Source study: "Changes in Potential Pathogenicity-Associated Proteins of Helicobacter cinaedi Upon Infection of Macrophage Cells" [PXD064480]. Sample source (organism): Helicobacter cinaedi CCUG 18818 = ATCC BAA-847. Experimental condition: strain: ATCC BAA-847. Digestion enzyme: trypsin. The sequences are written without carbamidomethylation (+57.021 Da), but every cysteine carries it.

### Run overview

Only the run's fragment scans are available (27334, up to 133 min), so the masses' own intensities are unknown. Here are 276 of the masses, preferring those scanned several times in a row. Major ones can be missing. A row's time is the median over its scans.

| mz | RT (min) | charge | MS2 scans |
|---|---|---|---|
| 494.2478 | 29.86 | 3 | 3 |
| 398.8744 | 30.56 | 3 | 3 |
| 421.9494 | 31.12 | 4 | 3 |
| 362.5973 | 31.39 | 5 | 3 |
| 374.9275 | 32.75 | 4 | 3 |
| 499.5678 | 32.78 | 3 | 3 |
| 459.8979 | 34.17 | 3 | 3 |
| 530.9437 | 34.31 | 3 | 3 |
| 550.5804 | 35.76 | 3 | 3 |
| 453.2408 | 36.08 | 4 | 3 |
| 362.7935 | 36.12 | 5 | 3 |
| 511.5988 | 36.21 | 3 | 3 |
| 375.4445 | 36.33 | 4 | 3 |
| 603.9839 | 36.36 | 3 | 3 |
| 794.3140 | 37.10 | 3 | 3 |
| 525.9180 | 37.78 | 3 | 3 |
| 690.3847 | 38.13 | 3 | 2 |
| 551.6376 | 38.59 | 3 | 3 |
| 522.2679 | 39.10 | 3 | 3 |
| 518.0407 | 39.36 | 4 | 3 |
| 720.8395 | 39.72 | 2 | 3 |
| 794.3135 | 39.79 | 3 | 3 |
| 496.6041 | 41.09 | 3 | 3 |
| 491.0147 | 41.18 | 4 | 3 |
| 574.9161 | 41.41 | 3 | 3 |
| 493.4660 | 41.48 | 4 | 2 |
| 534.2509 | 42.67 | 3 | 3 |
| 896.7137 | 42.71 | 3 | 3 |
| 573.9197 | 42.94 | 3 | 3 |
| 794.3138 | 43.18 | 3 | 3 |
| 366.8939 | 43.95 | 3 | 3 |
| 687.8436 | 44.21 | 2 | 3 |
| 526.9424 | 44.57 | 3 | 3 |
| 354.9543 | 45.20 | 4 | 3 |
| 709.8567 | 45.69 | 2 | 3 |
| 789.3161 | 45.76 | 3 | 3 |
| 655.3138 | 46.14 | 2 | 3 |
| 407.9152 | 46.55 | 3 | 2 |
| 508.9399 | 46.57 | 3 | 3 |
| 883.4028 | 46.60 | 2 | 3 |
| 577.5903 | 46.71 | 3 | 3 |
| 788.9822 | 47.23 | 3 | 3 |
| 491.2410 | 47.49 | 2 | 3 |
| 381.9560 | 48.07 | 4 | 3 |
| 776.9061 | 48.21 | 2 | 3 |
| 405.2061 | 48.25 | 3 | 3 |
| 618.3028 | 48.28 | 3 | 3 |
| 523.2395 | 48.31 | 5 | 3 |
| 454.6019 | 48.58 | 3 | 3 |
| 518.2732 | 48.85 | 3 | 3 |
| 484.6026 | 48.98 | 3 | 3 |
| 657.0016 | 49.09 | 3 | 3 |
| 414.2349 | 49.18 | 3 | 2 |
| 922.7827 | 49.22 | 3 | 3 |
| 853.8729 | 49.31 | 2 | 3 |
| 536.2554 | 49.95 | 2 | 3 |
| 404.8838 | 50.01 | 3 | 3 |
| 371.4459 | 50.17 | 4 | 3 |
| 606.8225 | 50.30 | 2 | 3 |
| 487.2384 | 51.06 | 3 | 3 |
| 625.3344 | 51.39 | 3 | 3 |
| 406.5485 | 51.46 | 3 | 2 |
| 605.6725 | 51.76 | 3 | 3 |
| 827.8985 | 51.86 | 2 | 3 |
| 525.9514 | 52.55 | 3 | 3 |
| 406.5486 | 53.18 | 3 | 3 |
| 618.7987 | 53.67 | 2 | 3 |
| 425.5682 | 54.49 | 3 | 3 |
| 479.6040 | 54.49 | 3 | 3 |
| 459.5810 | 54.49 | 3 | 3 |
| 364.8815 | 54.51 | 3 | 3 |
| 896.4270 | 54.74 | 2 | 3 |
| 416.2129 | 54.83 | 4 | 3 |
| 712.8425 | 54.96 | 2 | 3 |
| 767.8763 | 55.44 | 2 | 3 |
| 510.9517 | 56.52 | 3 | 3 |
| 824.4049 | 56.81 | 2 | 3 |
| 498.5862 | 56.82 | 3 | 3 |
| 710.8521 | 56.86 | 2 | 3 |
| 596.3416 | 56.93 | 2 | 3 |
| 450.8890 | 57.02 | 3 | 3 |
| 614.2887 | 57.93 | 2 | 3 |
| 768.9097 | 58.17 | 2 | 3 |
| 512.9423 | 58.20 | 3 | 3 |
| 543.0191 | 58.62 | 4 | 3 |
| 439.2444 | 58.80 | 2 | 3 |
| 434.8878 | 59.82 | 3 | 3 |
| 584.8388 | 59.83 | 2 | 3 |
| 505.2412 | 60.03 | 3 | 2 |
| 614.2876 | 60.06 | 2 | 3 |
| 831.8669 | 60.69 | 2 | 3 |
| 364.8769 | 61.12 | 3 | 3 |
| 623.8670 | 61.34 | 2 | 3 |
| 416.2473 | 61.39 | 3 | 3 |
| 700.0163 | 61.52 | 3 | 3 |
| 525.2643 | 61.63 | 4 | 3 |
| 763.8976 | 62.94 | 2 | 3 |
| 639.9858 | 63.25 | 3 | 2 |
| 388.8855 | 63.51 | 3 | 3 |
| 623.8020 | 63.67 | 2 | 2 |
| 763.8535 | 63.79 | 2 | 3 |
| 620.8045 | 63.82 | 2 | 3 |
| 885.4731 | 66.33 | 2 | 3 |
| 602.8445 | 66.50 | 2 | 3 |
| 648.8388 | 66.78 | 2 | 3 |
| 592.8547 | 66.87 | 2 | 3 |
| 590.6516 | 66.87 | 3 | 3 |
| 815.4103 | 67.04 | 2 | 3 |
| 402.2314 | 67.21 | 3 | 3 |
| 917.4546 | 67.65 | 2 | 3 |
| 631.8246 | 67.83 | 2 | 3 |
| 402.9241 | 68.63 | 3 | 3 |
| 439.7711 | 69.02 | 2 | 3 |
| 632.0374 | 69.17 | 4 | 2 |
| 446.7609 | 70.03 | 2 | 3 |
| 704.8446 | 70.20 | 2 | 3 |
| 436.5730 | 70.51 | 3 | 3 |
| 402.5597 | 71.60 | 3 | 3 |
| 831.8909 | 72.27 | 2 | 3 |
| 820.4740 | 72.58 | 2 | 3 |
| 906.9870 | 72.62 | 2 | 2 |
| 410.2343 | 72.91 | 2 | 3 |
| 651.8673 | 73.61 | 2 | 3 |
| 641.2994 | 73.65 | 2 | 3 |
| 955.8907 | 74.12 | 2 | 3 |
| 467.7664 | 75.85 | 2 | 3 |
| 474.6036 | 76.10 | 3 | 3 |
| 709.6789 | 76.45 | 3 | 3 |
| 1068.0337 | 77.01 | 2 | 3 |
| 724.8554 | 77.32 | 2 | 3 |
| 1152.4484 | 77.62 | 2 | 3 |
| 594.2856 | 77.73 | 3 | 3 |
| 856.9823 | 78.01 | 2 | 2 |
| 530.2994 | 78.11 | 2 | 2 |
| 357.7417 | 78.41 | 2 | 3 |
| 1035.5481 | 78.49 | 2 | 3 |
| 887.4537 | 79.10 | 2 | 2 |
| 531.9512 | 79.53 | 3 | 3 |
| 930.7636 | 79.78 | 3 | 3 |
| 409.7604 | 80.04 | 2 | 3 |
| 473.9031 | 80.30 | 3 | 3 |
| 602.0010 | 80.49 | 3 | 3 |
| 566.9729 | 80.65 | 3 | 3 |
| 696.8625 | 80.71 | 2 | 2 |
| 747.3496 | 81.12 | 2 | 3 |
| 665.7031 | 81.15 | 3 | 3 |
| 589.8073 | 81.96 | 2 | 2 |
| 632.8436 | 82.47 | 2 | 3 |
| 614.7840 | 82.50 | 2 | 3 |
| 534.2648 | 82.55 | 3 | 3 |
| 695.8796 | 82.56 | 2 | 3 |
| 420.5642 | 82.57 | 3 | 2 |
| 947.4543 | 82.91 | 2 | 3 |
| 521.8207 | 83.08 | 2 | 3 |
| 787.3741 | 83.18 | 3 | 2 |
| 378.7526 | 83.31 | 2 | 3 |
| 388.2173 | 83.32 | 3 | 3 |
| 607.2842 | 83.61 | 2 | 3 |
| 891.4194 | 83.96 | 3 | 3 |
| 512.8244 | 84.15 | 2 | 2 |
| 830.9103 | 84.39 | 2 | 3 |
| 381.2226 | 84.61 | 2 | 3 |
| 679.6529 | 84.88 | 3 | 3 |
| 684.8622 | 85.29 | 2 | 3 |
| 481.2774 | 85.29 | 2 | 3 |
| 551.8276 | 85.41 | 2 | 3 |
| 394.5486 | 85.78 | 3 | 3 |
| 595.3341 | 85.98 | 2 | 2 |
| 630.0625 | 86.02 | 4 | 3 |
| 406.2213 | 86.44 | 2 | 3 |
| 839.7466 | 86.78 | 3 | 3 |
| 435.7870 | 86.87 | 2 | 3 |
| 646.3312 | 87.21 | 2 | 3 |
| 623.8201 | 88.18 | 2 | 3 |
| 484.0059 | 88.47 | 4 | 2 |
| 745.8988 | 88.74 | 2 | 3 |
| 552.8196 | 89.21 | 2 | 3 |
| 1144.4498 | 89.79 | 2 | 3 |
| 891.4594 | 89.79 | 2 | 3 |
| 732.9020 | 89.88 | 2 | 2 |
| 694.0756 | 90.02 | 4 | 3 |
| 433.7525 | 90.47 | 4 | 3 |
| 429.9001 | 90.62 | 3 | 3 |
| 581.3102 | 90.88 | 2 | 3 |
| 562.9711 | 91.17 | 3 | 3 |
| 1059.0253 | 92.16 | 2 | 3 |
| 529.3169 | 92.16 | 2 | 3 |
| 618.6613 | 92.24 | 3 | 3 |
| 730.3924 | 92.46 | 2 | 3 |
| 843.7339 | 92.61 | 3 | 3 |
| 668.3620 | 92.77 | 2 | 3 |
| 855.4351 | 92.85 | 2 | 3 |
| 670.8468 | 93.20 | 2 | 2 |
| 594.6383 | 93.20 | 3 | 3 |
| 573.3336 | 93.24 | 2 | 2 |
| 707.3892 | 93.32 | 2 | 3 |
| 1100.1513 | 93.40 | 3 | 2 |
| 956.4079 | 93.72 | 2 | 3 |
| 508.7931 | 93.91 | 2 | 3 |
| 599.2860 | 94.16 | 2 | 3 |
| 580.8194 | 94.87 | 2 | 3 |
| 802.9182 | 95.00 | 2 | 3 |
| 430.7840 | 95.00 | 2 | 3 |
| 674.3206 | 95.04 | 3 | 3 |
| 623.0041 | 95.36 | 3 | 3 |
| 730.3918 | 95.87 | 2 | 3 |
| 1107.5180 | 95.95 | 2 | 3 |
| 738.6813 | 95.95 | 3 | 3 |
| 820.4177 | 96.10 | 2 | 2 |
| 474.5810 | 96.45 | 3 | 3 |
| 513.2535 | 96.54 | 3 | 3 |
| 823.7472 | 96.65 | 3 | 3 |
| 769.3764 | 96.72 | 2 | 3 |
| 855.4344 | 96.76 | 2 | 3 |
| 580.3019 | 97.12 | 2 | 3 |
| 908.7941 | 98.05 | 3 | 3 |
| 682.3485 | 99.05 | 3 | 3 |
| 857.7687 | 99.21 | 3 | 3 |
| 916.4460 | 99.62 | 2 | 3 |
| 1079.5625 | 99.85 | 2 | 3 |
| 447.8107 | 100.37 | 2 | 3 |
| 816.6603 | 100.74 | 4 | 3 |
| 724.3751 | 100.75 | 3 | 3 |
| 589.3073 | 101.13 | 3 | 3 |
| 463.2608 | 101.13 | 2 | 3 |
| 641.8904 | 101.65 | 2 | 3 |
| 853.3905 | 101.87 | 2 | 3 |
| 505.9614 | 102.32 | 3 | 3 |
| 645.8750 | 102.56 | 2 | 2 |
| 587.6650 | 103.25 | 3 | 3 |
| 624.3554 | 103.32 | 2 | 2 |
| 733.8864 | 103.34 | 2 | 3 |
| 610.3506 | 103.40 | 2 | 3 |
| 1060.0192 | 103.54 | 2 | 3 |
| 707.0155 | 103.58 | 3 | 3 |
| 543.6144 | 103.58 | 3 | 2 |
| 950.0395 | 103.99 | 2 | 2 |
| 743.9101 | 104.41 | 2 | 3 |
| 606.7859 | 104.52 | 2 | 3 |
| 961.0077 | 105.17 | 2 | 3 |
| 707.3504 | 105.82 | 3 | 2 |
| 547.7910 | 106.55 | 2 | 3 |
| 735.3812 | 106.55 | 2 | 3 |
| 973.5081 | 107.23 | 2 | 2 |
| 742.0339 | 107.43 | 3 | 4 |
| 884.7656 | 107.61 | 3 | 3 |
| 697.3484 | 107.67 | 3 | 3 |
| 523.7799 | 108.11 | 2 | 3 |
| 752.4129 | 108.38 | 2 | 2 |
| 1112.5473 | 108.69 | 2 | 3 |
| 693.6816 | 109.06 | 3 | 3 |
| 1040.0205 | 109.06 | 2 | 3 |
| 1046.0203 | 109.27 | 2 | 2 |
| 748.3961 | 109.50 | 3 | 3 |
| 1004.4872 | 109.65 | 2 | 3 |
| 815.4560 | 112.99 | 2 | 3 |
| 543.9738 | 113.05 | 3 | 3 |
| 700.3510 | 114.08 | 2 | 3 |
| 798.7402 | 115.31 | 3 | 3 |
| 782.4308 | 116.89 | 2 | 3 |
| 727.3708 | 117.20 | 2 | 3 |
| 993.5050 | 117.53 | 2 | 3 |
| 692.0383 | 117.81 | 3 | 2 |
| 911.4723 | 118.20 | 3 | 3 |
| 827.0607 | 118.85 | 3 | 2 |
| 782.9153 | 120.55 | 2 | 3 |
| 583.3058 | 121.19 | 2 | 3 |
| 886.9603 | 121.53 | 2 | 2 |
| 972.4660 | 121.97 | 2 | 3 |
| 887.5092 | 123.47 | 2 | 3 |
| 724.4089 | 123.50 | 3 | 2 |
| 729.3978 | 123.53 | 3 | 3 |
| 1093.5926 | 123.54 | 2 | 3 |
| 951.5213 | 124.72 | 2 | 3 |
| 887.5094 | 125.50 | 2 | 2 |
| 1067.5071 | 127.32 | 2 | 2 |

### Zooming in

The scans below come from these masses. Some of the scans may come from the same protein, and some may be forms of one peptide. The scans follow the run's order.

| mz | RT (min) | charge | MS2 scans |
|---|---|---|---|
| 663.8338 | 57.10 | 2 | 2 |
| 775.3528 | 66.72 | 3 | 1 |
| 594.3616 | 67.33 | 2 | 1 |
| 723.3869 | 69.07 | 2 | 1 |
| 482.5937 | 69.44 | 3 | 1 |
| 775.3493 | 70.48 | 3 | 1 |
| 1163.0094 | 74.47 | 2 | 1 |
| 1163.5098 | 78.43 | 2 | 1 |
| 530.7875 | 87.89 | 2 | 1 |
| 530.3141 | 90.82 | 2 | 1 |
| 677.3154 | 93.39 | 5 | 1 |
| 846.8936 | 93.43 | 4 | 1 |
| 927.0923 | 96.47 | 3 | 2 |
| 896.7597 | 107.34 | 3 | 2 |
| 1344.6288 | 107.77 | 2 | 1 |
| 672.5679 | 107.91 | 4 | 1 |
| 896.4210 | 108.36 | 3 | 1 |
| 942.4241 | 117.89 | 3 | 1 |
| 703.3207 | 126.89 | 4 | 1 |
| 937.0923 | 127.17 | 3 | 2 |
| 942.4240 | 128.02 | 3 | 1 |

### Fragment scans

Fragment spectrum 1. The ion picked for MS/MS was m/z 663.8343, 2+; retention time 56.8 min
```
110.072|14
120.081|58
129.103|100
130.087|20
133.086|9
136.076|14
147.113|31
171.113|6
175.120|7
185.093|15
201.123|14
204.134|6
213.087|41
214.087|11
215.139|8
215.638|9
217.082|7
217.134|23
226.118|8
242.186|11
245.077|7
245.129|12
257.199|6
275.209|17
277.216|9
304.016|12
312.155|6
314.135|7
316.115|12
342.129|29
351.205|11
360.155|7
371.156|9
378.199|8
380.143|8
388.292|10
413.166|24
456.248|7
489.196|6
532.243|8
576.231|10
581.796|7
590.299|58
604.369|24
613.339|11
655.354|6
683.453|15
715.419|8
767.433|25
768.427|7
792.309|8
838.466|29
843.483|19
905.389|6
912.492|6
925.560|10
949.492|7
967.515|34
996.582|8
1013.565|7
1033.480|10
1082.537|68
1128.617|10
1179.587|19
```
Peak assignments: 120.08 imm. F, 129.10 y1-H2O, 130.09 y1-NH3, 136.08 imm. Y, 147.11 y1, 185.09 internal-PD-CO, 213.09 internal-PD, 217.08 internal-SE, 217.13 a2, 242.19 internal-LK, 245.08 internal-DE, 245.13 b2, 257.20 y2-H2O, 275.21 y2, 316.12 internal-DEA, 342.13 internal-PDE, 360.16 b3, 380.14 internal-YSE, 388.29 y3, 413.17 internal-PDEA, 489.20 b4, 576.23 internal-PDEAY, 590.30 y10++, 604.37 y5, 767.43 y6, 792.31 b7-H2O, 838.47 y7, 949.49 y8-H2O, 967.52 y8, 1082.54 y9, 1179.59 y10
Top hit: FPDEAYSELKK (prob. 0.99)
From: Acyl-CoA dehydrogenase (HCBAA847_0506, A0AAI8QGJ6)

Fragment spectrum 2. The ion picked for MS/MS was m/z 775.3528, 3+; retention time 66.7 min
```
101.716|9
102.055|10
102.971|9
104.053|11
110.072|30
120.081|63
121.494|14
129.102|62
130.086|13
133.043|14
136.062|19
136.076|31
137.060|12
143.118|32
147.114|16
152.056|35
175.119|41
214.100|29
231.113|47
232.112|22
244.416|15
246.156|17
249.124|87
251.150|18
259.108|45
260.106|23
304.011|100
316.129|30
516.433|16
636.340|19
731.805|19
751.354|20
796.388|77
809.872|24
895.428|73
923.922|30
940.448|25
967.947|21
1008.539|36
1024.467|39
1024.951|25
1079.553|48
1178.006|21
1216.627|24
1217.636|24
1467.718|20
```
Peak assignments: 102.06 a1, 110.07 imm. H, 120.08 imm. F, 133.04 imm. C(cam), 136.08 imm. Y, 175.12 y1, 232.11 internal-VC-CO, 246.16 y2, 249.12 a2, 259.11 b2-H2O, 260.11 internal-VC, 316.13 b3-H2O, 636.34 y5, 796.39 y6, 809.87 y13++, 895.43 y7, 923.92 y16++, 1008.54 y8, 1024.47 y19++, 1079.55 y9, 1216.63 y10, 1217.64 y10 M+1
Top hit: EFGGSGGNCQNHALVCYNIAR (prob. 0.90)
From: Acyl-CoA dehydrogenase (HCBAA847_0506, A0AAI8QGJ6)

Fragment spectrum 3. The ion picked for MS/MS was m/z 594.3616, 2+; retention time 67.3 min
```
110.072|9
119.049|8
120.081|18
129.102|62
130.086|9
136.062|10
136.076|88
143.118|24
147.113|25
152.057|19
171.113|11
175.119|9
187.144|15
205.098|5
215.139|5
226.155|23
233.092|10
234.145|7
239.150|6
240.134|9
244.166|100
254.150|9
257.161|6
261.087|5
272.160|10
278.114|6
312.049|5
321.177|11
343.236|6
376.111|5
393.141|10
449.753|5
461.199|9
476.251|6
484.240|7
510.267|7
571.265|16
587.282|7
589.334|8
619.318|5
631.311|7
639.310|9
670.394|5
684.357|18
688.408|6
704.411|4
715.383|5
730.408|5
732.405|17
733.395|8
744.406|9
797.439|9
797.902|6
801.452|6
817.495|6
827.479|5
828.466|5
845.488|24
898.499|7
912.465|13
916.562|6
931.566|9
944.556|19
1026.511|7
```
Peak assignments: 120.08 imm. F, 129.10 y1-H2O, 130.09 y1-NH3, 147.11 y1, 226.16 y2-H2O, 239.15 b2-H2O, 240.13 b2-NH3, 244.17 y2, 254.15 internal-TGL-H2O, 257.16 b2, 272.16 internal-TGL, 343.24 y3, 619.32 b6, 704.41 a7, 715.38 b7-NH3, 732.41 b7, 817.50 a8, 827.48 b8-H2O, 828.47 b8-NH3, 845.49 b8, 916.56 a9, 931.57 y9, 944.56 b9
Top hit: KQGFTGLLVPK (prob. 0.99)
From: Acyl-CoA dehydrogenase (HCBAA847_0506, A0AAI8QGJ6)
Likely also present: YNDLLSYSSK (2+, m/z 595.29): 234.15 y2, 278.11 b2, 321.18 y3, 393.14 b3, 484.24 y4, 684.36 y6, 797.44 y7, 912.47 y8, 1026.51 y9

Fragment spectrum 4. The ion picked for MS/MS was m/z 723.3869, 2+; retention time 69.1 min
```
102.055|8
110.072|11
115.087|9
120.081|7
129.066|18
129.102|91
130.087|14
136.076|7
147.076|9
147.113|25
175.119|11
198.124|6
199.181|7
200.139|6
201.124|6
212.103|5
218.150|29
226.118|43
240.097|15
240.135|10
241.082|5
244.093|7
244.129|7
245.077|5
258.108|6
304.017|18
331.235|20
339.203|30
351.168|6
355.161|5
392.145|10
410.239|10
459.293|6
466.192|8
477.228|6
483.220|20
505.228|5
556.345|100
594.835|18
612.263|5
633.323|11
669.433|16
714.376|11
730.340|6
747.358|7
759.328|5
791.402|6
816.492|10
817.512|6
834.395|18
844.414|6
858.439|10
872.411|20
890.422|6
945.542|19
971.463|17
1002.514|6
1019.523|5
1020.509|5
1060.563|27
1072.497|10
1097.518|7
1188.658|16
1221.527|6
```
Peak assignments: 102.06 a1, 120.08 imm. F, 129.10 y1-H2O, 130.09 y1-NH3, 147.11 y1, 198.12 internal-PQ-CO, 200.14 y2-H2O, 201.12 y2-NH3, 218.15 y2, 226.12 internal-PQ, 240.10 b2-H2O, 241.08 b2-NH3, 244.13 internal-KD, 245.08 internal-DE, 258.11 b2, 331.24 y3, 339.20 internal-LPQ, 392.15 internal-DEF, 410.24 internal-PQIA, 459.29 y4, 483.22 b4-H2O, 505.23 internal-DEFL, 556.35 y5, 594.84 y10++, 612.26 b5-H2O, 669.43 y6, 714.38 prec-H2O++, 759.33 b6-H2O, 816.49 y7, 872.41 b7-H2O, 890.42 b7, 945.54 y8, 1060.56 y9, 1097.52 b9-H2O, 1188.66 y10
Top hit: EQKDEFLPQIAK (prob. 0.99)
From: Acyl-CoA dehydrogenase (HCBAA847_0506, A0AAI8QGJ6)

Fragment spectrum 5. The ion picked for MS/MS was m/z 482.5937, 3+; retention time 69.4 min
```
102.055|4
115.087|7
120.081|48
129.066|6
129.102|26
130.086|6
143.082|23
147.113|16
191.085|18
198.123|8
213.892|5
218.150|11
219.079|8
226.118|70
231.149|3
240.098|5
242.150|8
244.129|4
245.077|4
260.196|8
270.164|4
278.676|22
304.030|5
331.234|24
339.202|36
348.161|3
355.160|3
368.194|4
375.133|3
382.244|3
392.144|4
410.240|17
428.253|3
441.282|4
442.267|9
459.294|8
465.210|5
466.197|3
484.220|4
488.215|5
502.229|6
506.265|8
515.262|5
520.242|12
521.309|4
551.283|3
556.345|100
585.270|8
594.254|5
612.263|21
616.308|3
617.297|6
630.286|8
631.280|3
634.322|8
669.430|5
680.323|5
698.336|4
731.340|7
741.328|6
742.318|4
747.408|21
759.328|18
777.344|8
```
The same neutral mass as scan 4, in a different charge state and at about the same time. Shared peaks include scan 4's y1, y2, y3, y4, y5 and y6.
Peak assignments: 102.06 a1, 120.08 imm. F, 129.10 y1-H2O, 130.09 y1-NH3, 147.11 y1, 198.12 internal-PQ-CO, 218.15 y2, 226.12 internal-PQ, 240.10 b2-H2O, 242.15 internal-QI, 244.13 internal-KD, 245.08 internal-DE, 270.16 y5-NH3++, 278.68 y5++, 331.23 y3, 339.20 internal-LPQ, 368.19 b3-H2O, 392.14 internal-DEF, 410.24 internal-PQIA, 441.28 y4-H2O, 442.27 y4-NH3, 459.29 y4, 520.24 internal-KDEF, 556.35 y5, 612.26 b5-H2O, 669.43 y6, 759.33 b6-H2O, 777.34 b6
Top hit: EQKDEFLPQIAK (prob. 0.99)
From: Acyl-CoA dehydrogenase (HCBAA847_0506, A0AAI8QGJ6)

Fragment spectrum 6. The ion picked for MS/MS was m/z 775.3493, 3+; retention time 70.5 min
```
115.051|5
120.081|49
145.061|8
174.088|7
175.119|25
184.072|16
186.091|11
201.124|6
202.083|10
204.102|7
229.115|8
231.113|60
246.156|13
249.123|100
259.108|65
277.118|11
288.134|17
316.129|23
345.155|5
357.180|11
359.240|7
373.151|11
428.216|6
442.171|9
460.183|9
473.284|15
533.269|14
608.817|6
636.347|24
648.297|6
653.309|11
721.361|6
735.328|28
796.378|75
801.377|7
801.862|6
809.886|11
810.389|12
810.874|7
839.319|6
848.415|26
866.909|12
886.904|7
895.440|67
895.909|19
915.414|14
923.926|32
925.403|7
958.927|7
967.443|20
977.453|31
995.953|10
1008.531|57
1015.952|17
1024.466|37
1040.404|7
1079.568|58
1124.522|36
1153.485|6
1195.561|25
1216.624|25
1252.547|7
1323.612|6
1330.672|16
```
Same precursor as scan 2, but 4 min later. The peaks in common include scan 2's y6, y7, y8, y9, y10, y13++, y16++ and y19++.
Peak assignments: 115.05 internal-GG, 120.08 imm. F, 145.06 internal-GS, 175.12 y1, 184.07 internal-GGS-H2O, 202.08 internal-GGS, 246.16 y2, 249.12 a2, 259.11 b2-H2O, 277.12 b2, 316.13 b3-H2O, 359.24 y3, 373.15 b4-H2O, 460.18 b5-H2O, 473.28 y4, 608.82 y10++, 636.35 y5, 721.36 y12-NH3++, 796.38 y6, 801.38 y13-NH3++, 809.89 y13++, 810.39 y13++ M+1, 866.91 y14++, 886.90 y15-NH3++, 895.44 y7, 915.41 y16-NH3++, 923.93 y16++, 958.93 y17-NH3++, 967.44 y17++, 995.95 y18++, 1008.53 y8, 1015.95 y19-NH3++, 1024.47 y19++, 1079.57 y9, 1216.62 y10, 1330.67 y11
Top hit: EFGGSGGNCQNHALVCYNIAR (prob. 0.99)
From: Acyl-CoA dehydrogenase (HCBAA847_0506, A0AAI8QGJ6)

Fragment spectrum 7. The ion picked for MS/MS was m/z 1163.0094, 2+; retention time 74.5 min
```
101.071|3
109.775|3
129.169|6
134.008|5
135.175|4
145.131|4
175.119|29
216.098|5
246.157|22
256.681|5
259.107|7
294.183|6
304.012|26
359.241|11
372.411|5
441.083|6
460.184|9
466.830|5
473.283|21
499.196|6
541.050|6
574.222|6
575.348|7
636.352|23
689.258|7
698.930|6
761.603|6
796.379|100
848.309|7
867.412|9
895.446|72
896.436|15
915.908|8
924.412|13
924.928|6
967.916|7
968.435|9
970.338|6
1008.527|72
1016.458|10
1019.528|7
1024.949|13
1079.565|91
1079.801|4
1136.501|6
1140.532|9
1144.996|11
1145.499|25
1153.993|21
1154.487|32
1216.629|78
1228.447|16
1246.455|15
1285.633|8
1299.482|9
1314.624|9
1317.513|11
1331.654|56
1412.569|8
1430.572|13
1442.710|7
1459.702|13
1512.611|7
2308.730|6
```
Relative to scan 2, the neutral mass is about 0.97 Da heavier. The peaks in common include that scan's y1, y2, y5, y6, y7, y8, y9 and y10. Shifted by that mass, divided by the ion's charge: that scan's y16++ to 924.41, y19++ to 1024.95.
Peak assignments: 101.07 imm. Q, 175.12 y1, 246.16 y2, 259.11 b2-H2O, 359.24 y3, 460.18 b5-H2O, 473.28 y4, 574.22 b7-H2O, 636.35 y5, 689.26 b8-NH3, 796.38 y6, 848.31 b9-H2O, 867.41 y14++, 895.45 y7, 915.91 y16-NH3++, 924.41 y16++, 1008.53 y8, 1016.46 y19-NH3++, 1024.95 y19++, 1079.57 y9, 1153.99 prec-H2O++, 1154.49 prec-NH3++, 1216.63 y10, 1228.45 b12-H2O, 1246.46 b12, 1299.48 b13-H2O, 1314.62 y11-NH3, 1317.51 b13, 1331.65 y11, 1412.57 b14-H2O, 1430.57 b14, 1442.71 y12-NH3, 1459.70 y12, 1512.61 b15-NH3
Top hit: EFGGSGGNCQN(deam)HALVCYNIAR (prob. 0.99)
From: Acyl-CoA dehydrogenase (HCBAA847_0506, A0AAI8QGJ6)

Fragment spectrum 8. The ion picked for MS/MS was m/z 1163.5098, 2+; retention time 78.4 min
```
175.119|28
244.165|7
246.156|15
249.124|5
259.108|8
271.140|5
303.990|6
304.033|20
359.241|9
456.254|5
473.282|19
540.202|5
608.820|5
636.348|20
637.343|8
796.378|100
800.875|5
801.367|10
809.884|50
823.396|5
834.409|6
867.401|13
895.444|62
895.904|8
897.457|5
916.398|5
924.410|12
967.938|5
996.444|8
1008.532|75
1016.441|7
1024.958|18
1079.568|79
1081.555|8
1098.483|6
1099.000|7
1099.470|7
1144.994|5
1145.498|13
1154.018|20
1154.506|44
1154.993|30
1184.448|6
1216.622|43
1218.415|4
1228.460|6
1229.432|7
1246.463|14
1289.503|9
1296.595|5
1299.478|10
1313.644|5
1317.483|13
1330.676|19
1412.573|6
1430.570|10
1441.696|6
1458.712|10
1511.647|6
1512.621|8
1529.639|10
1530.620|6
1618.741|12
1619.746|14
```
Peak assignments: 175.12 y1, 246.16 y2, 249.12 a2, 259.11 b2-H2O, 359.24 y3, 456.25 y4-NH3, 473.28 y4, 540.20 internal-CQNH, 608.82 y10++, 636.35 y5, 796.38 y6, 801.37 y13-NH3++, 809.88 y13++, 867.40 y14++, 895.44 y7, 895.90 y15++, 924.41 y16++, 967.94 y17++, 996.44 y18++, 1008.53 y8, 1016.44 y19-NH3++, 1024.96 y19++, 1079.57 y9, 1098.48 y20++, 1154.02 prec-H2O++, 1154.51 prec-NH3++, 1216.62 y10, 1228.46 b12-H2O, 1229.43 b12-NH3, 1246.46 b12, 1289.50 a13, 1299.48 b13-H2O, 1313.64 y11-NH3, 1317.48 b13, 1330.68 y11, 1412.57 b14-H2O, 1430.57 b14, 1441.70 y12-NH3, 1458.71 y12, 1511.65 b15-H2O, 1512.62 b15-NH3, 1529.64 b15, 1618.74 y13, 1619.75 y13 M+1
Top hit: EFGGSGGN(deam)CQNHALVCYNIAR as its M+1 isotope (prob. 0.85)
From: Acyl-CoA dehydrogenase (HCBAA847_0506, A0AAI8QGJ6)

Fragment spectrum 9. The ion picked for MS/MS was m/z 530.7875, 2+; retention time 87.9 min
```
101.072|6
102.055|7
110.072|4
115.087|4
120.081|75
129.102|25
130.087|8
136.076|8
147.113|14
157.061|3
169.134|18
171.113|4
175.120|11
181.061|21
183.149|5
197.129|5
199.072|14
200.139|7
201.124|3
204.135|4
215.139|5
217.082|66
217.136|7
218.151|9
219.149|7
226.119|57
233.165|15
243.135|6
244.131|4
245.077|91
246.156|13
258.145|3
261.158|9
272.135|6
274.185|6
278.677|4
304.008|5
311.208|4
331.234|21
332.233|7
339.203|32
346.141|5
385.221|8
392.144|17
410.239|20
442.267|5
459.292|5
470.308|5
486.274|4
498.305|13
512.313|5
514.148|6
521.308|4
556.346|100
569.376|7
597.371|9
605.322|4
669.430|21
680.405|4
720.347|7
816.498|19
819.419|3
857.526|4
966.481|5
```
Compared with scan 4, the neutral mass is about 385.20 Da lighter. Shared peaks include scan 4's y1, y2, y3, y4, y5, y6 and y7.
Peak assignments: 101.07 imm. Q, 102.06 imm. E, 120.08 imm. F, 129.10 y1-H2O, 130.09 y1-NH3, 147.11 y1, 200.14 y2-H2O, 201.12 y2-NH3, 217.08 a2, 218.15 y2, 226.12 internal-PQ, 233.17 internal-FL-CO, 245.08 b2, 261.16 internal-FL, 278.68 y5++, 331.23 y3, 339.20 internal-LPQ, 392.14 b3, 410.24 internal-PQIA, 442.27 y4-NH3, 459.29 y4, 486.27 internal-FLPQ, 556.35 y5, 669.43 y6, 816.50 y7
Top hit: DEFLPQIAK (prob. 0.99)
From: Acyl-CoA dehydrogenase (HCBAA847_0506, A0AAI8QGJ6)

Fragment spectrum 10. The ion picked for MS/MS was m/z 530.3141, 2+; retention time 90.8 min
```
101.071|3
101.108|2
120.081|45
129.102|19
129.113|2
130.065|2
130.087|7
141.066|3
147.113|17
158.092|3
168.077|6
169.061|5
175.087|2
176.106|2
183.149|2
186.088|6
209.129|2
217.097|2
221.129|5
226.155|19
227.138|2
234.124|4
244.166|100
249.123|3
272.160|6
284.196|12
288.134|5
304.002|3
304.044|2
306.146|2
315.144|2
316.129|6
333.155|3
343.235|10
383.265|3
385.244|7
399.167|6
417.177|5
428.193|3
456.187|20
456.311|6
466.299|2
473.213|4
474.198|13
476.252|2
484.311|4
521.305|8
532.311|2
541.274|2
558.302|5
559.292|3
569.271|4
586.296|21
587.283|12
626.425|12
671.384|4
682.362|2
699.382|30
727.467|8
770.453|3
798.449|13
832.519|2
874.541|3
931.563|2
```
Against scan 3, the neutral mass is about 128.09 Da lighter. Recurring here: that scan's y1, y2, y3 and y9.
Peak assignments: 101.07 a1, 101.11 imm. K, 120.08 imm. F, 129.10 y1-H2O, 130.09 y1-NH3, 147.11 y1, 158.09 a2, 168.08 b2-H2O, 169.06 b2-NH3, 186.09 b2, 221.13 internal-FT-CO, 226.16 y2-H2O, 227.14 y2-NH3, 244.17 y2, 249.12 internal-FT, 272.16 internal-TGL, 284.20 internal-GLL, 288.13 internal-GFT-H2O, 306.15 internal-GFT, 315.14 b3-H2O, 316.13 b3-NH3, 333.16 b3, 343.24 y3, 383.27 internal-GLLV, 385.24 internal-TGLL, 417.18 b4-NH3, 473.21 b5-H2O, 474.20 b5-NH3, 521.31 prec-H2O++, 586.30 b6-H2O, 587.28 b6-NH3, 626.43 y6, 699.38 b7-H2O, 727.47 y7, 798.45 b8-H2O, 874.54 y8, 931.56 y9
Top hit: QGFTGLLVPK (prob. 0.99)
From: Acyl-CoA dehydrogenase (HCBAA847_0506, A0AAI8QGJ6)

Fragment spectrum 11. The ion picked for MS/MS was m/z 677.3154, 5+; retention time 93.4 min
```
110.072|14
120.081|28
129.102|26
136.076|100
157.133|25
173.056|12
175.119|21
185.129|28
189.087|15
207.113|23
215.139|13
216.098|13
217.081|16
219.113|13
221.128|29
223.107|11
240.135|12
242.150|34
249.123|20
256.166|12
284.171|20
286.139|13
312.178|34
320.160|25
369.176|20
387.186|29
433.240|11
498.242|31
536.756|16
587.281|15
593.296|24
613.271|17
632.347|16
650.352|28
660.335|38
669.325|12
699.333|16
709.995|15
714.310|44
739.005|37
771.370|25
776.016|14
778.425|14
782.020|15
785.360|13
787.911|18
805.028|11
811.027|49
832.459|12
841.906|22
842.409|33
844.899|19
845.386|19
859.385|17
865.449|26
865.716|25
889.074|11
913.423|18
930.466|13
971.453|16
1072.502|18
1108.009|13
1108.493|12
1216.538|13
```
Peak assignments: 110.07 imm. H, 120.08 imm. F, 136.08 imm. Y, 157.13 internal-AL-CO, 173.06 b2, 175.12 y1, 185.13 internal-AL, 189.09 internal-SE-CO, 215.14 internal-IT, 217.08 internal-SE, 219.11 internal-FA, 221.13 internal-TF-CO, 249.12 internal-TF, 256.17 internal-ALA, 286.14 b3, 312.18 y2, 320.16 internal-TFA, 369.18 b4-H2O, 387.19 b4, 498.24 y4, 536.76 y9++, 587.28 b6-H2O, 593.30 y10++, 613.27 y5, 699.33 y12++, 710.00 y20+++, 714.31 y6, 739.01 y21+++, 771.37 y14++, 782.02 y22+++, 811.03 y23+++, 842.41 y7, 844.90 y15++, 889.07 y25+++, 913.42 y16++, 971.45 y8, 1072.50 y9, 1108.01 y21++
Top hit: GDITFALAYSESGSGTHFGSPDITEKTDGEHR (prob. 0.99)
From: Acyl-CoA dehydrogenase (HCBAA847_0506, A0AAI8QGJ6)

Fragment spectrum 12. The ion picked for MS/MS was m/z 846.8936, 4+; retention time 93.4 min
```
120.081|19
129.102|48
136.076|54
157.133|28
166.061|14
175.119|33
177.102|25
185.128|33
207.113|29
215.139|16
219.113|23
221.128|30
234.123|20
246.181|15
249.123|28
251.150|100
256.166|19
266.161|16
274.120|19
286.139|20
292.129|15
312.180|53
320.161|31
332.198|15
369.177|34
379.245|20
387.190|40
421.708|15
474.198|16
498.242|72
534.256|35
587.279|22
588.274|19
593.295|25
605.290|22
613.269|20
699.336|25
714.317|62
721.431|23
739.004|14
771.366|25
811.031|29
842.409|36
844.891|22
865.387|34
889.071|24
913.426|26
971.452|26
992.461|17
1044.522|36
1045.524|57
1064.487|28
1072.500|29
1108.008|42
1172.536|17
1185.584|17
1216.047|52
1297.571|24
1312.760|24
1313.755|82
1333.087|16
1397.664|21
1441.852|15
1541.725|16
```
Peak assignments: 120.08 imm. F, 136.08 imm. Y, 157.13 internal-AL-CO, 175.12 y1, 185.13 internal-AL, 215.14 internal-IT, 219.11 internal-FA, 221.13 internal-TF-CO, 249.12 internal-TF, 256.17 internal-ALA, 274.12 internal-FGS-H2O, 286.14 b3, 292.13 internal-FGS, 312.18 y2, 320.16 internal-TFA, 332.20 internal-FAL, 369.18 b4-H2O, 387.19 b4, 421.71 y7++, 498.24 y4, 534.26 b5, 587.28 b6-H2O, 593.30 y10++, 605.29 b6, 613.27 y5, 699.34 y12++, 714.32 y6, 739.00 y21+++, 771.37 y14++, 811.03 y23+++, 842.41 y7, 844.89 y15++, 865.39 y24+++, 889.07 y25+++, 913.43 y16++, 971.45 y8, 992.46 y18++, 1064.49 y20++, 1072.50 y9, 1108.01 y21++, 1172.54 y22++, 1185.58 y10, 1216.05 y23++, 1297.57 y24++, 1333.09 y25++, 1397.66 y12, 1541.73 y14
Top hit: GDITFALAYSESGSGTHFGSPDITEKTDGEHR as its M+2 isotope (prob. 0.99)
From: Acyl-CoA dehydrogenase (HCBAA847_0506, A0AAI8QGJ6)

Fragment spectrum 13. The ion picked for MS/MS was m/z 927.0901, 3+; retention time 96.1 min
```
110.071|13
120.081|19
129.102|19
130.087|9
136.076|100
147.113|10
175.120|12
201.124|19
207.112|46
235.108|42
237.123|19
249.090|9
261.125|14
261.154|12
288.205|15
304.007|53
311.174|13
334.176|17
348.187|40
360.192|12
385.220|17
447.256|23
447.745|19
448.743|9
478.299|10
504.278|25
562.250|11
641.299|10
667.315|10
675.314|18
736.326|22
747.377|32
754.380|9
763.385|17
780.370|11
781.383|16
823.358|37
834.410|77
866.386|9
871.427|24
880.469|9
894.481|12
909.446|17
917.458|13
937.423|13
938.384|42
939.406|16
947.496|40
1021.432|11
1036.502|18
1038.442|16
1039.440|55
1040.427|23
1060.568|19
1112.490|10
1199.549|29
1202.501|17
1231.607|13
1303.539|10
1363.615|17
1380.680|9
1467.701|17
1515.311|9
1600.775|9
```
Peak assignments: 120.08 imm. F, 129.10 y1-H2O, 130.09 y1-NH3, 136.08 imm. Y, 147.11 y1, 201.12 internal-VT, 207.11 a2, 235.11 b2, 261.15 y3, 334.18 b3, 348.19 y4, 447.26 y5, 736.33 y7, 780.37 b14-NH3++, 823.36 y8, 938.38 y9, 1021.43 y10-H2O, 1036.50 b10, 1039.44 y10, 1199.55 b11, 1202.50 y11, 1303.54 y12
Top hit: SFVTSAEKADYYLTYTN(deam)SCEVSGGK as its M+1 isotope (prob. 0.90)
From: Acyl-CoA dehydrogenase (HCBAA847_0506, A0AAI8QGJ6)

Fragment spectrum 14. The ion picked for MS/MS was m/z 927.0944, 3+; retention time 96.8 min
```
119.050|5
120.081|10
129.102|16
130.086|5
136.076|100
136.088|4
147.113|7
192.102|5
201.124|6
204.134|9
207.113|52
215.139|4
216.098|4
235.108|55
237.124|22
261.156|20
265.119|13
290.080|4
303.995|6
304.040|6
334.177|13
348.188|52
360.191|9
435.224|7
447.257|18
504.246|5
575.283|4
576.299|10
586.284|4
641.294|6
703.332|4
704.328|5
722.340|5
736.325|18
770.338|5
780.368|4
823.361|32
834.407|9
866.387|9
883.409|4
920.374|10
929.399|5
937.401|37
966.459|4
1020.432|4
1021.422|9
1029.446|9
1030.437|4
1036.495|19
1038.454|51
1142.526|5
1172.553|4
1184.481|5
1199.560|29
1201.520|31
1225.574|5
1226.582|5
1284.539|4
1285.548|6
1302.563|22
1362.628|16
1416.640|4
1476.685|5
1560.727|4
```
Peak assignments: 120.08 imm. F, 129.10 y1-H2O, 130.09 y1-NH3, 136.08 imm. Y, 147.11 y1, 201.12 internal-VT, 204.13 y2, 207.11 a2, 215.14 internal-LT, 216.10 internal-TN, 235.11 b2, 237.12 internal-TY-CO, 261.16 y3, 265.12 internal-TY, 290.08 internal-CE, 334.18 b3, 348.19 y4, 435.22 b4, 447.26 y5, 504.25 b5-H2O, 575.28 b6-H2O, 576.30 y6, 704.33 b7-H2O, 722.34 b7, 736.33 y7, 780.37 b14-NH3++, 823.36 y8, 920.37 y9-NH3, 937.40 y9, 1021.42 y10-NH3, 1036.50 b10, 1038.45 y10, 1184.48 y11-NH3, 1199.56 b11, 1201.52 y11, 1285.55 y12-NH3, 1302.56 y12, 1362.63 b12
Top hit: SFVTSAEKADYYLTYTNSCEVSGGK as its M+2 isotope (prob. 0.99)
From: Acyl-CoA dehydrogenase (HCBAA847_0506, A0AAI8QGJ6)

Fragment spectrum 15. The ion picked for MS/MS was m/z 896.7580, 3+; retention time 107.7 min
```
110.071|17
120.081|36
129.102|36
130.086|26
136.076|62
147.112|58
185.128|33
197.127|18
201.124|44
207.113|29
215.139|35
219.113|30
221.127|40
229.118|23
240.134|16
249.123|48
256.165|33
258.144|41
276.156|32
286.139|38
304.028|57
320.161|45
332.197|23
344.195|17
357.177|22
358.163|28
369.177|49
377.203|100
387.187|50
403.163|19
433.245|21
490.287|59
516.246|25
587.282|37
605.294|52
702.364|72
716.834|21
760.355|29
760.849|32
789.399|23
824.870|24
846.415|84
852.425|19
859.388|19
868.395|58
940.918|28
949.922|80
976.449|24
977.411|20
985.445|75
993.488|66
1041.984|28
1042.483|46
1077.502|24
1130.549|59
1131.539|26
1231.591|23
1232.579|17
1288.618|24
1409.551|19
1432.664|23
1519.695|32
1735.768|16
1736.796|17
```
Peak assignments: 110.07 imm. H, 120.08 imm. F, 129.10 y1-H2O, 130.09 y1-NH3, 136.08 imm. Y, 147.11 y1, 185.13 internal-AL, 197.13 internal-IT-H2O, 201.12 internal-DI-CO, 215.14 internal-IT, 219.11 internal-FA, 221.13 internal-TF-CO, 229.12 internal-DI, 249.12 internal-TF, 256.17 internal-ALA, 258.14 a3, 276.16 y2, 286.14 b3, 320.16 internal-TFA, 332.20 internal-FAL, 369.18 b4-H2O, 377.20 y3, 387.19 b4, 433.25 internal-ITFA, 490.29 y4, 516.25 b5-H2O, 587.28 b6-H2O, 605.29 b6, 702.36 y6, 716.83 y14++, 760.36 y15++, 789.40 b8, 824.87 y16++, 846.42 y8, 859.39 y17-H2O++, 868.40 y17++, 940.92 b19-H2O++, 949.92 b19++, 976.45 y9-NH3, 985.45 y19++, 993.49 y9, 1041.98 b21++, 1042.48 b21++ M+1, 1077.50 y21++, 1130.55 y10, 1231.59 y11, 1288.62 y12, 1432.66 y14, 1519.70 y15, 1735.77 y17
Top hit: GDITFALAYSESGSGTHFGSPDITEK as its M+1 isotope (prob. 0.99)
From: Acyl-CoA dehydrogenase (HCBAA847_0506, A0AAI8QGJ6)

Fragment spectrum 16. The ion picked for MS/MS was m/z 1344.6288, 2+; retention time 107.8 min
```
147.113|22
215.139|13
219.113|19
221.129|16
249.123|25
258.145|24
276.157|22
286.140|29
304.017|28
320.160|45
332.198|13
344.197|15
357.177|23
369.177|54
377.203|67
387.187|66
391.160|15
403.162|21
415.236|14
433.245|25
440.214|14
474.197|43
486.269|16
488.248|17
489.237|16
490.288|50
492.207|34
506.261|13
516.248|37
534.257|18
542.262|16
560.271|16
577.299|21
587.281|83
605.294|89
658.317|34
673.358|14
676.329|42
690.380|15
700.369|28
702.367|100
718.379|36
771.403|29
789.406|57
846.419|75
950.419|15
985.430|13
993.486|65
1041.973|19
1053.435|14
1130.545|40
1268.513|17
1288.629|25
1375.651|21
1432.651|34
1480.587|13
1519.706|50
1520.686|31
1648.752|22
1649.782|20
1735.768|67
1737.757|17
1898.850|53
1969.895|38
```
Peak assignments: 147.11 y1, 215.14 internal-IT, 219.11 internal-FA, 221.13 internal-TF-CO, 249.12 internal-TF, 258.15 a3, 276.16 y2, 286.14 b3, 320.16 internal-TFA, 332.20 internal-FAL, 369.18 b4-H2O, 377.20 y3, 387.19 b4, 433.25 internal-ITFA, 490.29 y4, 506.26 a5, 516.25 b5-H2O, 534.26 b5, 577.30 a6, 587.28 b6-H2O, 605.29 b6, 690.38 a7, 700.37 b7-H2O, 702.37 y6, 718.38 b7, 771.40 b8-H2O, 789.41 b8, 846.42 y8, 985.43 y19++, 993.49 y9, 1041.97 b21++, 1130.55 y10, 1288.63 y12, 1375.65 y13, 1432.65 y14, 1519.71 y15, 1648.75 y16, 1735.77 y17, 1898.85 b19, 1969.90 y19
Top hit: GDITFALAYSESGSGTHFGSPDITEK as its M+1 isotope (prob. 0.99)
From: Acyl-CoA dehydrogenase (HCBAA847_0506, A0AAI8QGJ6)

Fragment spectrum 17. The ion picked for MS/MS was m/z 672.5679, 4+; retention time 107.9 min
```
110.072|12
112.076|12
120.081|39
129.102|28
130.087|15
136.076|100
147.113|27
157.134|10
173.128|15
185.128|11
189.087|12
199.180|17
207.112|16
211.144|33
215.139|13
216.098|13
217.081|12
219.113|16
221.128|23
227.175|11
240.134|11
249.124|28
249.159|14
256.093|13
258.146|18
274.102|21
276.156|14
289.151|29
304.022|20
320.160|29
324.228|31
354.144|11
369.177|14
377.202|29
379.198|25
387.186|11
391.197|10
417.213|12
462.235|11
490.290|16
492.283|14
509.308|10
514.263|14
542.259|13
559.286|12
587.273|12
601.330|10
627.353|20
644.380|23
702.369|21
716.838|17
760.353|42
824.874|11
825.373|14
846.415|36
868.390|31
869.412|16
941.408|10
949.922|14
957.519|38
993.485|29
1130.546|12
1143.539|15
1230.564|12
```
Compared with scan 11, the neutral mass is about 695.30 Da lighter. Shared peaks include scan 11's b4. Moved by the same mass, divided by the ion's charge: scan 11's y7 to 147.11 (y1 here), y8 to 276.16 (y2 here), y9 to 377.20 (y3 here), y21++ to 760.35 (y15++ here).
Peak assignments: 110.07 imm. H, 120.08 imm. F, 129.10 y1-H2O, 130.09 y1-NH3, 136.08 imm. Y, 147.11 y1, 157.13 internal-AL-CO, 185.13 internal-AL, 189.09 internal-SE-CO, 215.14 internal-IT, 217.08 internal-SE, 219.11 internal-FA, 221.13 internal-TF-CO, 249.12 internal-TF, 256.09 internal-ESG-H2O, 258.15 a3, 274.10 internal-ESG, 276.16 y2, 320.16 internal-TFA, 369.18 b4-H2O, 377.20 y3, 387.19 b4, 490.29 y4, 702.37 y6, 716.84 y14++, 760.35 y15++, 824.87 y16++, 825.37 y16++ M+1, 846.42 y8, 868.39 y17++, 941.41 y18-NH3++, 949.92 b19++, 993.49 y9, 1130.55 y10
Top hit: GDITFALAYSESGSGTHFGSPDITEK (prob. 0.95)
From: Acyl-CoA dehydrogenase (HCBAA847_0506, A0AAI8QGJ6)

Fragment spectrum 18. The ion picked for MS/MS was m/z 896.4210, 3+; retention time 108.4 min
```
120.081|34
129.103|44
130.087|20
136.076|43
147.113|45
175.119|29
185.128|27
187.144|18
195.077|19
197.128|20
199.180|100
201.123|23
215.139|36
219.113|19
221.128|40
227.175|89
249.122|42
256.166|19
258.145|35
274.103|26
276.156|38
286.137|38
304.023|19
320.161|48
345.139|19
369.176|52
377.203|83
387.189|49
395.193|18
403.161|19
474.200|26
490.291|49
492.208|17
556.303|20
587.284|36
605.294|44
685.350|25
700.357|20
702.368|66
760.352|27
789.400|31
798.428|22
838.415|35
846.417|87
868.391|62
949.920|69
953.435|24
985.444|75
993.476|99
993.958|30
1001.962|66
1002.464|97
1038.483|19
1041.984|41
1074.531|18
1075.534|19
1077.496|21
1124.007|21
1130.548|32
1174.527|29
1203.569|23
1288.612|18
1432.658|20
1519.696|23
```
The same neutral mass as scan 17, in a different charge state and at about the same time. Shared peaks include scan 17's y3, y4, y6, y8, y9, y10, y15++ and y17++.
Peak assignments: 120.08 imm. F, 129.10 y1-H2O, 130.09 y1-NH3, 136.08 imm. Y, 147.11 y1, 185.13 internal-AL, 187.14 internal-IT-CO, 197.13 internal-IT-H2O, 215.14 internal-IT, 219.11 internal-FA, 221.13 internal-TF-CO, 249.12 internal-TF, 256.17 internal-ALA, 258.15 a3, 274.10 internal-ESG, 276.16 y2, 286.14 b3, 320.16 internal-TFA, 369.18 b4-H2O, 377.20 y3, 387.19 b4, 490.29 y4, 587.28 b6-H2O, 605.29 b6, 685.35 y6-NH3, 700.36 b7-H2O, 702.37 y6, 760.35 y15++, 789.40 b8, 846.42 y8, 868.39 y17++, 949.92 b19++, 985.44 y19++, 993.48 y9, 1041.98 b21++, 1077.50 y21++, 1130.55 y10, 1288.61 y12, 1432.66 y14, 1519.70 y15
Top hit: GDITFALAYSESGSGTHFGSPDITEK (prob. 0.99)
From: Acyl-CoA dehydrogenase (HCBAA847_0506, A0AAI8QGJ6)

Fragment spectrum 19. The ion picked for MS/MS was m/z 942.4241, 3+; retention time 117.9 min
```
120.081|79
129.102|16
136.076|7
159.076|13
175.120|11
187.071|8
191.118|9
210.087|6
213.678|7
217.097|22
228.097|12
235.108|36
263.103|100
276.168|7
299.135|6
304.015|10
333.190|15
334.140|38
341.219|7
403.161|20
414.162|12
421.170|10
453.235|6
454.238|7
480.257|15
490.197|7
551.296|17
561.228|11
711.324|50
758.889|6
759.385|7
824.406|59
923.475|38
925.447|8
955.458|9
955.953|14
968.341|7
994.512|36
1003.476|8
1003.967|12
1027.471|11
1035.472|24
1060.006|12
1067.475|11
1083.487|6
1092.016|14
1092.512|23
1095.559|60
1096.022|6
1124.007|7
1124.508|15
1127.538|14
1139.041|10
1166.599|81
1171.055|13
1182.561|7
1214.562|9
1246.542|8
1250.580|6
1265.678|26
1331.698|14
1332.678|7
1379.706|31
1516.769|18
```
Peak assignments: 120.08 imm. F, 136.08 imm. Y, 159.08 internal-AS, 175.12 y1, 187.07 internal-DA, 235.11 a2, 263.10 b2, 276.17 y2, 333.19 y3, 334.14 b3, 403.16 b4-H2O, 421.17 b4, 453.24 y8-H2O++, 480.26 y4, 490.20 b5-H2O, 551.30 y5, 561.23 b6-H2O, 711.32 y6, 758.89 y14++, 759.39 y14++ M+1, 824.41 y7, 923.48 y8, 994.51 y9, 1035.47 y18-CH4SO++, 1067.48 y18++, 1092.02 y19-CH4SO++, 1092.51 y19-CH4SO++ M+1, 1095.56 y10, 1124.01 y19++, 1124.51 y19++ M+1, 1166.60 y11, 1265.68 y12, 1379.71 y13, 1516.77 y14
Top hit: FDASSALCYM(ox)M(ox)HNVATAVLCAFGTR (prob. 0.99)
From: Acyl-CoA dehydrogenase (HCBAA847_0506, A0AAI8QGJ6)

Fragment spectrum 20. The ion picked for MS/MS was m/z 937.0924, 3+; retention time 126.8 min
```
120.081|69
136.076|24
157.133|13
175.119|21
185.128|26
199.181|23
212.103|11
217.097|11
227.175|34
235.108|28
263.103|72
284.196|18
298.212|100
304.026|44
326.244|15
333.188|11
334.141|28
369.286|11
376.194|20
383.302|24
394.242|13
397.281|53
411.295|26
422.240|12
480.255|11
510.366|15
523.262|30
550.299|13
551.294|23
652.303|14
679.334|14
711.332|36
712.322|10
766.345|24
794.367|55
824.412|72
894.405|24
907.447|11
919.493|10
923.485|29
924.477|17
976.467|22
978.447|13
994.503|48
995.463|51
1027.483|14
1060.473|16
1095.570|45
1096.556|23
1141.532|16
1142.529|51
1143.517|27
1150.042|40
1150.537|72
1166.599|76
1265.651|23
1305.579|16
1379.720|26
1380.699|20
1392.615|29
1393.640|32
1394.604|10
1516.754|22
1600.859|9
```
Relative to scan 19, the neutral mass is about 16.00 Da lighter. The peaks in common include that scan's y7, y8, y9, y10, y11, y12, y13 and y14.
Peak assignments: 120.08 imm. F, 136.08 imm. Y, 175.12 y1, 235.11 a2, 263.10 b2, 284.20 internal-AVL, 333.19 y3, 334.14 b3, 480.26 y4, 551.29 y5, 711.33 y6, 824.41 y7, 923.49 y8, 994.50 y9, 1095.57 y10, 1142.53 y20-H2O++, 1166.60 y11, 1265.65 y12, 1379.72 y13, 1516.75 y14
Top hit: FDASSALCYM(ox)MHNVATAVLCAFGTR (prob. 0.50); or FDASSALCYMM(ox)HNVATAVLCAFGTR (prob. 0.50)
Too few site-determining ions to place the modification firmly.
From: Acyl-CoA dehydrogenase (HCBAA847_0506, A0AAI8QGJ6)

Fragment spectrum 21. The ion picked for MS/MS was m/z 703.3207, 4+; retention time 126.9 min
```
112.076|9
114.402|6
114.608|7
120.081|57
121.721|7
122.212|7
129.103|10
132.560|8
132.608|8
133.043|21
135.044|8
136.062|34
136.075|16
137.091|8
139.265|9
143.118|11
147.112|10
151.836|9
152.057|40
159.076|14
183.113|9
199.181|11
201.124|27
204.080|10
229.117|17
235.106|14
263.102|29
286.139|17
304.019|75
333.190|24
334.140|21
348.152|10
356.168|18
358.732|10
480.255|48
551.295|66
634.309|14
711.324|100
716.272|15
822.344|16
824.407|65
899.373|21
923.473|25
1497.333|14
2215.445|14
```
Peak assignments: 120.08 imm. F, 133.04 imm. C(cam), 136.08 imm. Y, 159.08 internal-AS, 235.11 a2, 263.10 b2, 333.19 y3, 334.14 b3, 356.17 y6++, 480.26 y4, 551.30 y5, 711.32 y6, 822.34 b14++, 824.41 y7, 899.37 b16-H2O++, 923.47 y8
Top hit: FDASSALCYM(ox)MHNVATAVLCAFGTR as its M+1 isotope (prob. 0.45); or FDASSALCYMM(ox)HNVATAVLCAFGTR as its M+1 isotope (prob. 0.45)
Too few site-determining ions to place the modification firmly.
From: Acyl-CoA dehydrogenase (HCBAA847_0506, A0AAI8QGJ6)

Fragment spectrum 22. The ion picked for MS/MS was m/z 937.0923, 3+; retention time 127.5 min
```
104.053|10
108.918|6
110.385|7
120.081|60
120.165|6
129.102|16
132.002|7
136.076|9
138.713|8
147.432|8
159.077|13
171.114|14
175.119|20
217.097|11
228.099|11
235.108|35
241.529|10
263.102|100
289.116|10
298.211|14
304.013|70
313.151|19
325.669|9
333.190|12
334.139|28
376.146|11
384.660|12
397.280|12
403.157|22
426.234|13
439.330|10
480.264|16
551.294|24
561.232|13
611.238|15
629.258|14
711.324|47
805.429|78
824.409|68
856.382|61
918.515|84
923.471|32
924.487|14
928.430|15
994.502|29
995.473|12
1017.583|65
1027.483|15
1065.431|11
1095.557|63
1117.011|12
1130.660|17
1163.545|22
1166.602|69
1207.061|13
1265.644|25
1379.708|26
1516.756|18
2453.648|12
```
Against scan 19, this peptide measures about 16.00 Da lighter. The peaks in common include scan 19's y6, y7, y8, y9, y10, y11, y13 and y14.
Peak assignments: 104.05 imm. M, 120.08 imm. F, 136.08 imm. Y, 159.08 internal-AS, 171.11 internal-VA, 175.12 y1, 235.11 a2, 263.10 b2, 333.19 y3, 334.14 b3, 403.16 b4-H2O, 480.26 y4, 551.29 y5, 561.23 b6-H2O, 711.32 y6, 824.41 y7, 923.47 y8, 994.50 y9, 1095.56 y10, 1166.60 y11, 1265.64 y12, 1379.71 y13, 1516.76 y14
Top hit: FDASSALCYM(ox)MHNVATAVLCAFGTR (prob. 0.50); or FDASSALCYMM(ox)HNVATAVLCAFGTR (prob. 0.45)
Too few site-determining ions to place the modification firmly.
From: Acyl-CoA dehydrogenase (HCBAA847_0506, A0AAI8QGJ6)

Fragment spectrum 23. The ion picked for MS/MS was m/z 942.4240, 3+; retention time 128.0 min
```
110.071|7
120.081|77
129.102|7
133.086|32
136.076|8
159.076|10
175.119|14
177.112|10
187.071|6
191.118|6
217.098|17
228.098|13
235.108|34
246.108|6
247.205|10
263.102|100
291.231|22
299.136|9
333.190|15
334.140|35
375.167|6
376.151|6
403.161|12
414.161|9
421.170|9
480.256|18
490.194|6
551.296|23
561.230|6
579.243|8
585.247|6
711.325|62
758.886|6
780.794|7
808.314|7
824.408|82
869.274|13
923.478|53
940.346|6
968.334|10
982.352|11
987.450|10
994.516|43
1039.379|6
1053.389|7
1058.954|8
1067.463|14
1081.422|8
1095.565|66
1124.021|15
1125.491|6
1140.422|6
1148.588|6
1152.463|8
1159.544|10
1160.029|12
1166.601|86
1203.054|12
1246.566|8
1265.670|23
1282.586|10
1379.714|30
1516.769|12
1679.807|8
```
The same precursor as scan 19, but 10 min later. Shared peaks include that scan's y10, y11, y12, y13, y14, y14++, y18++ and y19++.
Peak assignments: 110.07 imm. H, 120.08 imm. F, 136.08 imm. Y, 159.08 internal-AS, 175.12 y1, 187.07 internal-DA, 228.10 internal-ASS-H2O, 235.11 a2, 246.11 internal-ASS, 263.10 b2, 333.19 y3, 334.14 b3, 403.16 b4-H2O, 421.17 b4, 480.26 y4, 490.19 b5-H2O, 551.30 y5, 561.23 b6-H2O, 579.24 b6, 711.33 y6, 758.89 y14++, 780.79 b13++, 824.41 y7, 923.48 y8, 987.45 y17++, 994.52 y9, 1058.95 y18-NH3++, 1067.46 y18++, 1095.57 y10, 1124.02 y19++, 1148.59 y11-H2O, 1159.54 y20++, 1166.60 y11, 1203.05 y21++, 1246.57 y22++, 1265.67 y12, 1379.71 y13, 1516.77 y14
Top hit: FDASSALCYM(ox)M(ox)HNVATAVLCAFGTR (prob. 0.99)
From: Acyl-CoA dehydrogenase (HCBAA847_0506, A0AAI8QGJ6)

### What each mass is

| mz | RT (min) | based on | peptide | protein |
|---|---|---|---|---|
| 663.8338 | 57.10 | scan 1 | FPDEAYSELKK | Acyl-CoA dehydrogenase (A0AAI8QGJ6) |
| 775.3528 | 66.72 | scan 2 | EFGGSGGNCQNHALVCYNIAR | Acyl-CoA dehydrogenase (A0AAI8QGJ6) |
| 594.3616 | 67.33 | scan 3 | KQGFTGLLVPK | Acyl-CoA dehydrogenase (A0AAI8QGJ6) |
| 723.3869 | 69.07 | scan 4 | EQKDEFLPQIAK | Acyl-CoA dehydrogenase (A0AAI8QGJ6) |
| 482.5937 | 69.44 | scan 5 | EQKDEFLPQIAK | Acyl-CoA dehydrogenase (A0AAI8QGJ6) |
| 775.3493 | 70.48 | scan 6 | EFGGSGGNCQNHALVCYNIAR | Acyl-CoA dehydrogenase (A0AAI8QGJ6) |
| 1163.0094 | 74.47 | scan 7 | EFGGSGGNCQN(deam)HALVCYNIAR | Acyl-CoA dehydrogenase (A0AAI8QGJ6) |
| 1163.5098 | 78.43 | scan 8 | EFGGSGGN(deam)CQNHALVCYNIAR as its M+1 isotope | Acyl-CoA dehydrogenase (A0AAI8QGJ6) |
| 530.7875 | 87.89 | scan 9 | DEFLPQIAK | Acyl-CoA dehydrogenase (A0AAI8QGJ6) |
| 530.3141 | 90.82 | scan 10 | QGFTGLLVPK | Acyl-CoA dehydrogenase (A0AAI8QGJ6) |
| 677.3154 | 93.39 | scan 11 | GDITFALAYSESGSGTHFGSPDITEKTDGEHR | Acyl-CoA dehydrogenase (A0AAI8QGJ6) |
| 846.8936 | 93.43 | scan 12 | GDITFALAYSESGSGTHFGSPDITEKTDGEHR as its M+2 isotope | Acyl-CoA dehydrogenase (A0AAI8QGJ6) |
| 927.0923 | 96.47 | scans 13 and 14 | SFVTSAEKADYYLTYTNSCEVSGGK as its M+2 isotope | Acyl-CoA dehydrogenase (A0AAI8QGJ6) |
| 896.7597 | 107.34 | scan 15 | GDITFALAYSESGSGTHFGSPDITEK as its M+1 isotope | Acyl-CoA dehydrogenase (A0AAI8QGJ6) |
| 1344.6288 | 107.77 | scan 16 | GDITFALAYSESGSGTHFGSPDITEK as its M+1 isotope | Acyl-CoA dehydrogenase (A0AAI8QGJ6) |
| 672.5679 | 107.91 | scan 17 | GDITFALAYSESGSGTHFGSPDITEK | Acyl-CoA dehydrogenase (A0AAI8QGJ6) |
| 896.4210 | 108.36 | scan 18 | GDITFALAYSESGSGTHFGSPDITEK | Acyl-CoA dehydrogenase (A0AAI8QGJ6) |
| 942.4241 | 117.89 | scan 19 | FDASSALCYM(ox)M(ox)HNVATAVLCAFGTR | Acyl-CoA dehydrogenase (A0AAI8QGJ6) |
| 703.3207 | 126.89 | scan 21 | FDASSALCYM(ox)MHNVATAVLCAFGTR as its M+1 isotope (site uncertain) | Acyl-CoA dehydrogenase (A0AAI8QGJ6) |
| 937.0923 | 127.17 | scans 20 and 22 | FDASSALCYM(ox)MHNVATAVLCAFGTR (site uncertain) | Acyl-CoA dehydrogenase (A0AAI8QGJ6) |
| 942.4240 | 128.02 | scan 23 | FDASSALCYM(ox)M(ox)HNVATAVLCAFGTR | Acyl-CoA dehydrogenase (A0AAI8QGJ6) |

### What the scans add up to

- Scans 1, 2, 3, 4, 5, 6, 7, 8, 9, 10, 11, 12, 13, 14, 15, 16, 17, 18, 19, 20, 21, 22 and 23: 10 peptides of Acyl-CoA dehydrogenase (HCBAA847_0506, A0AAI8QGJ6). These scans cover residues 32-142 and 149-173 of its 377 residues.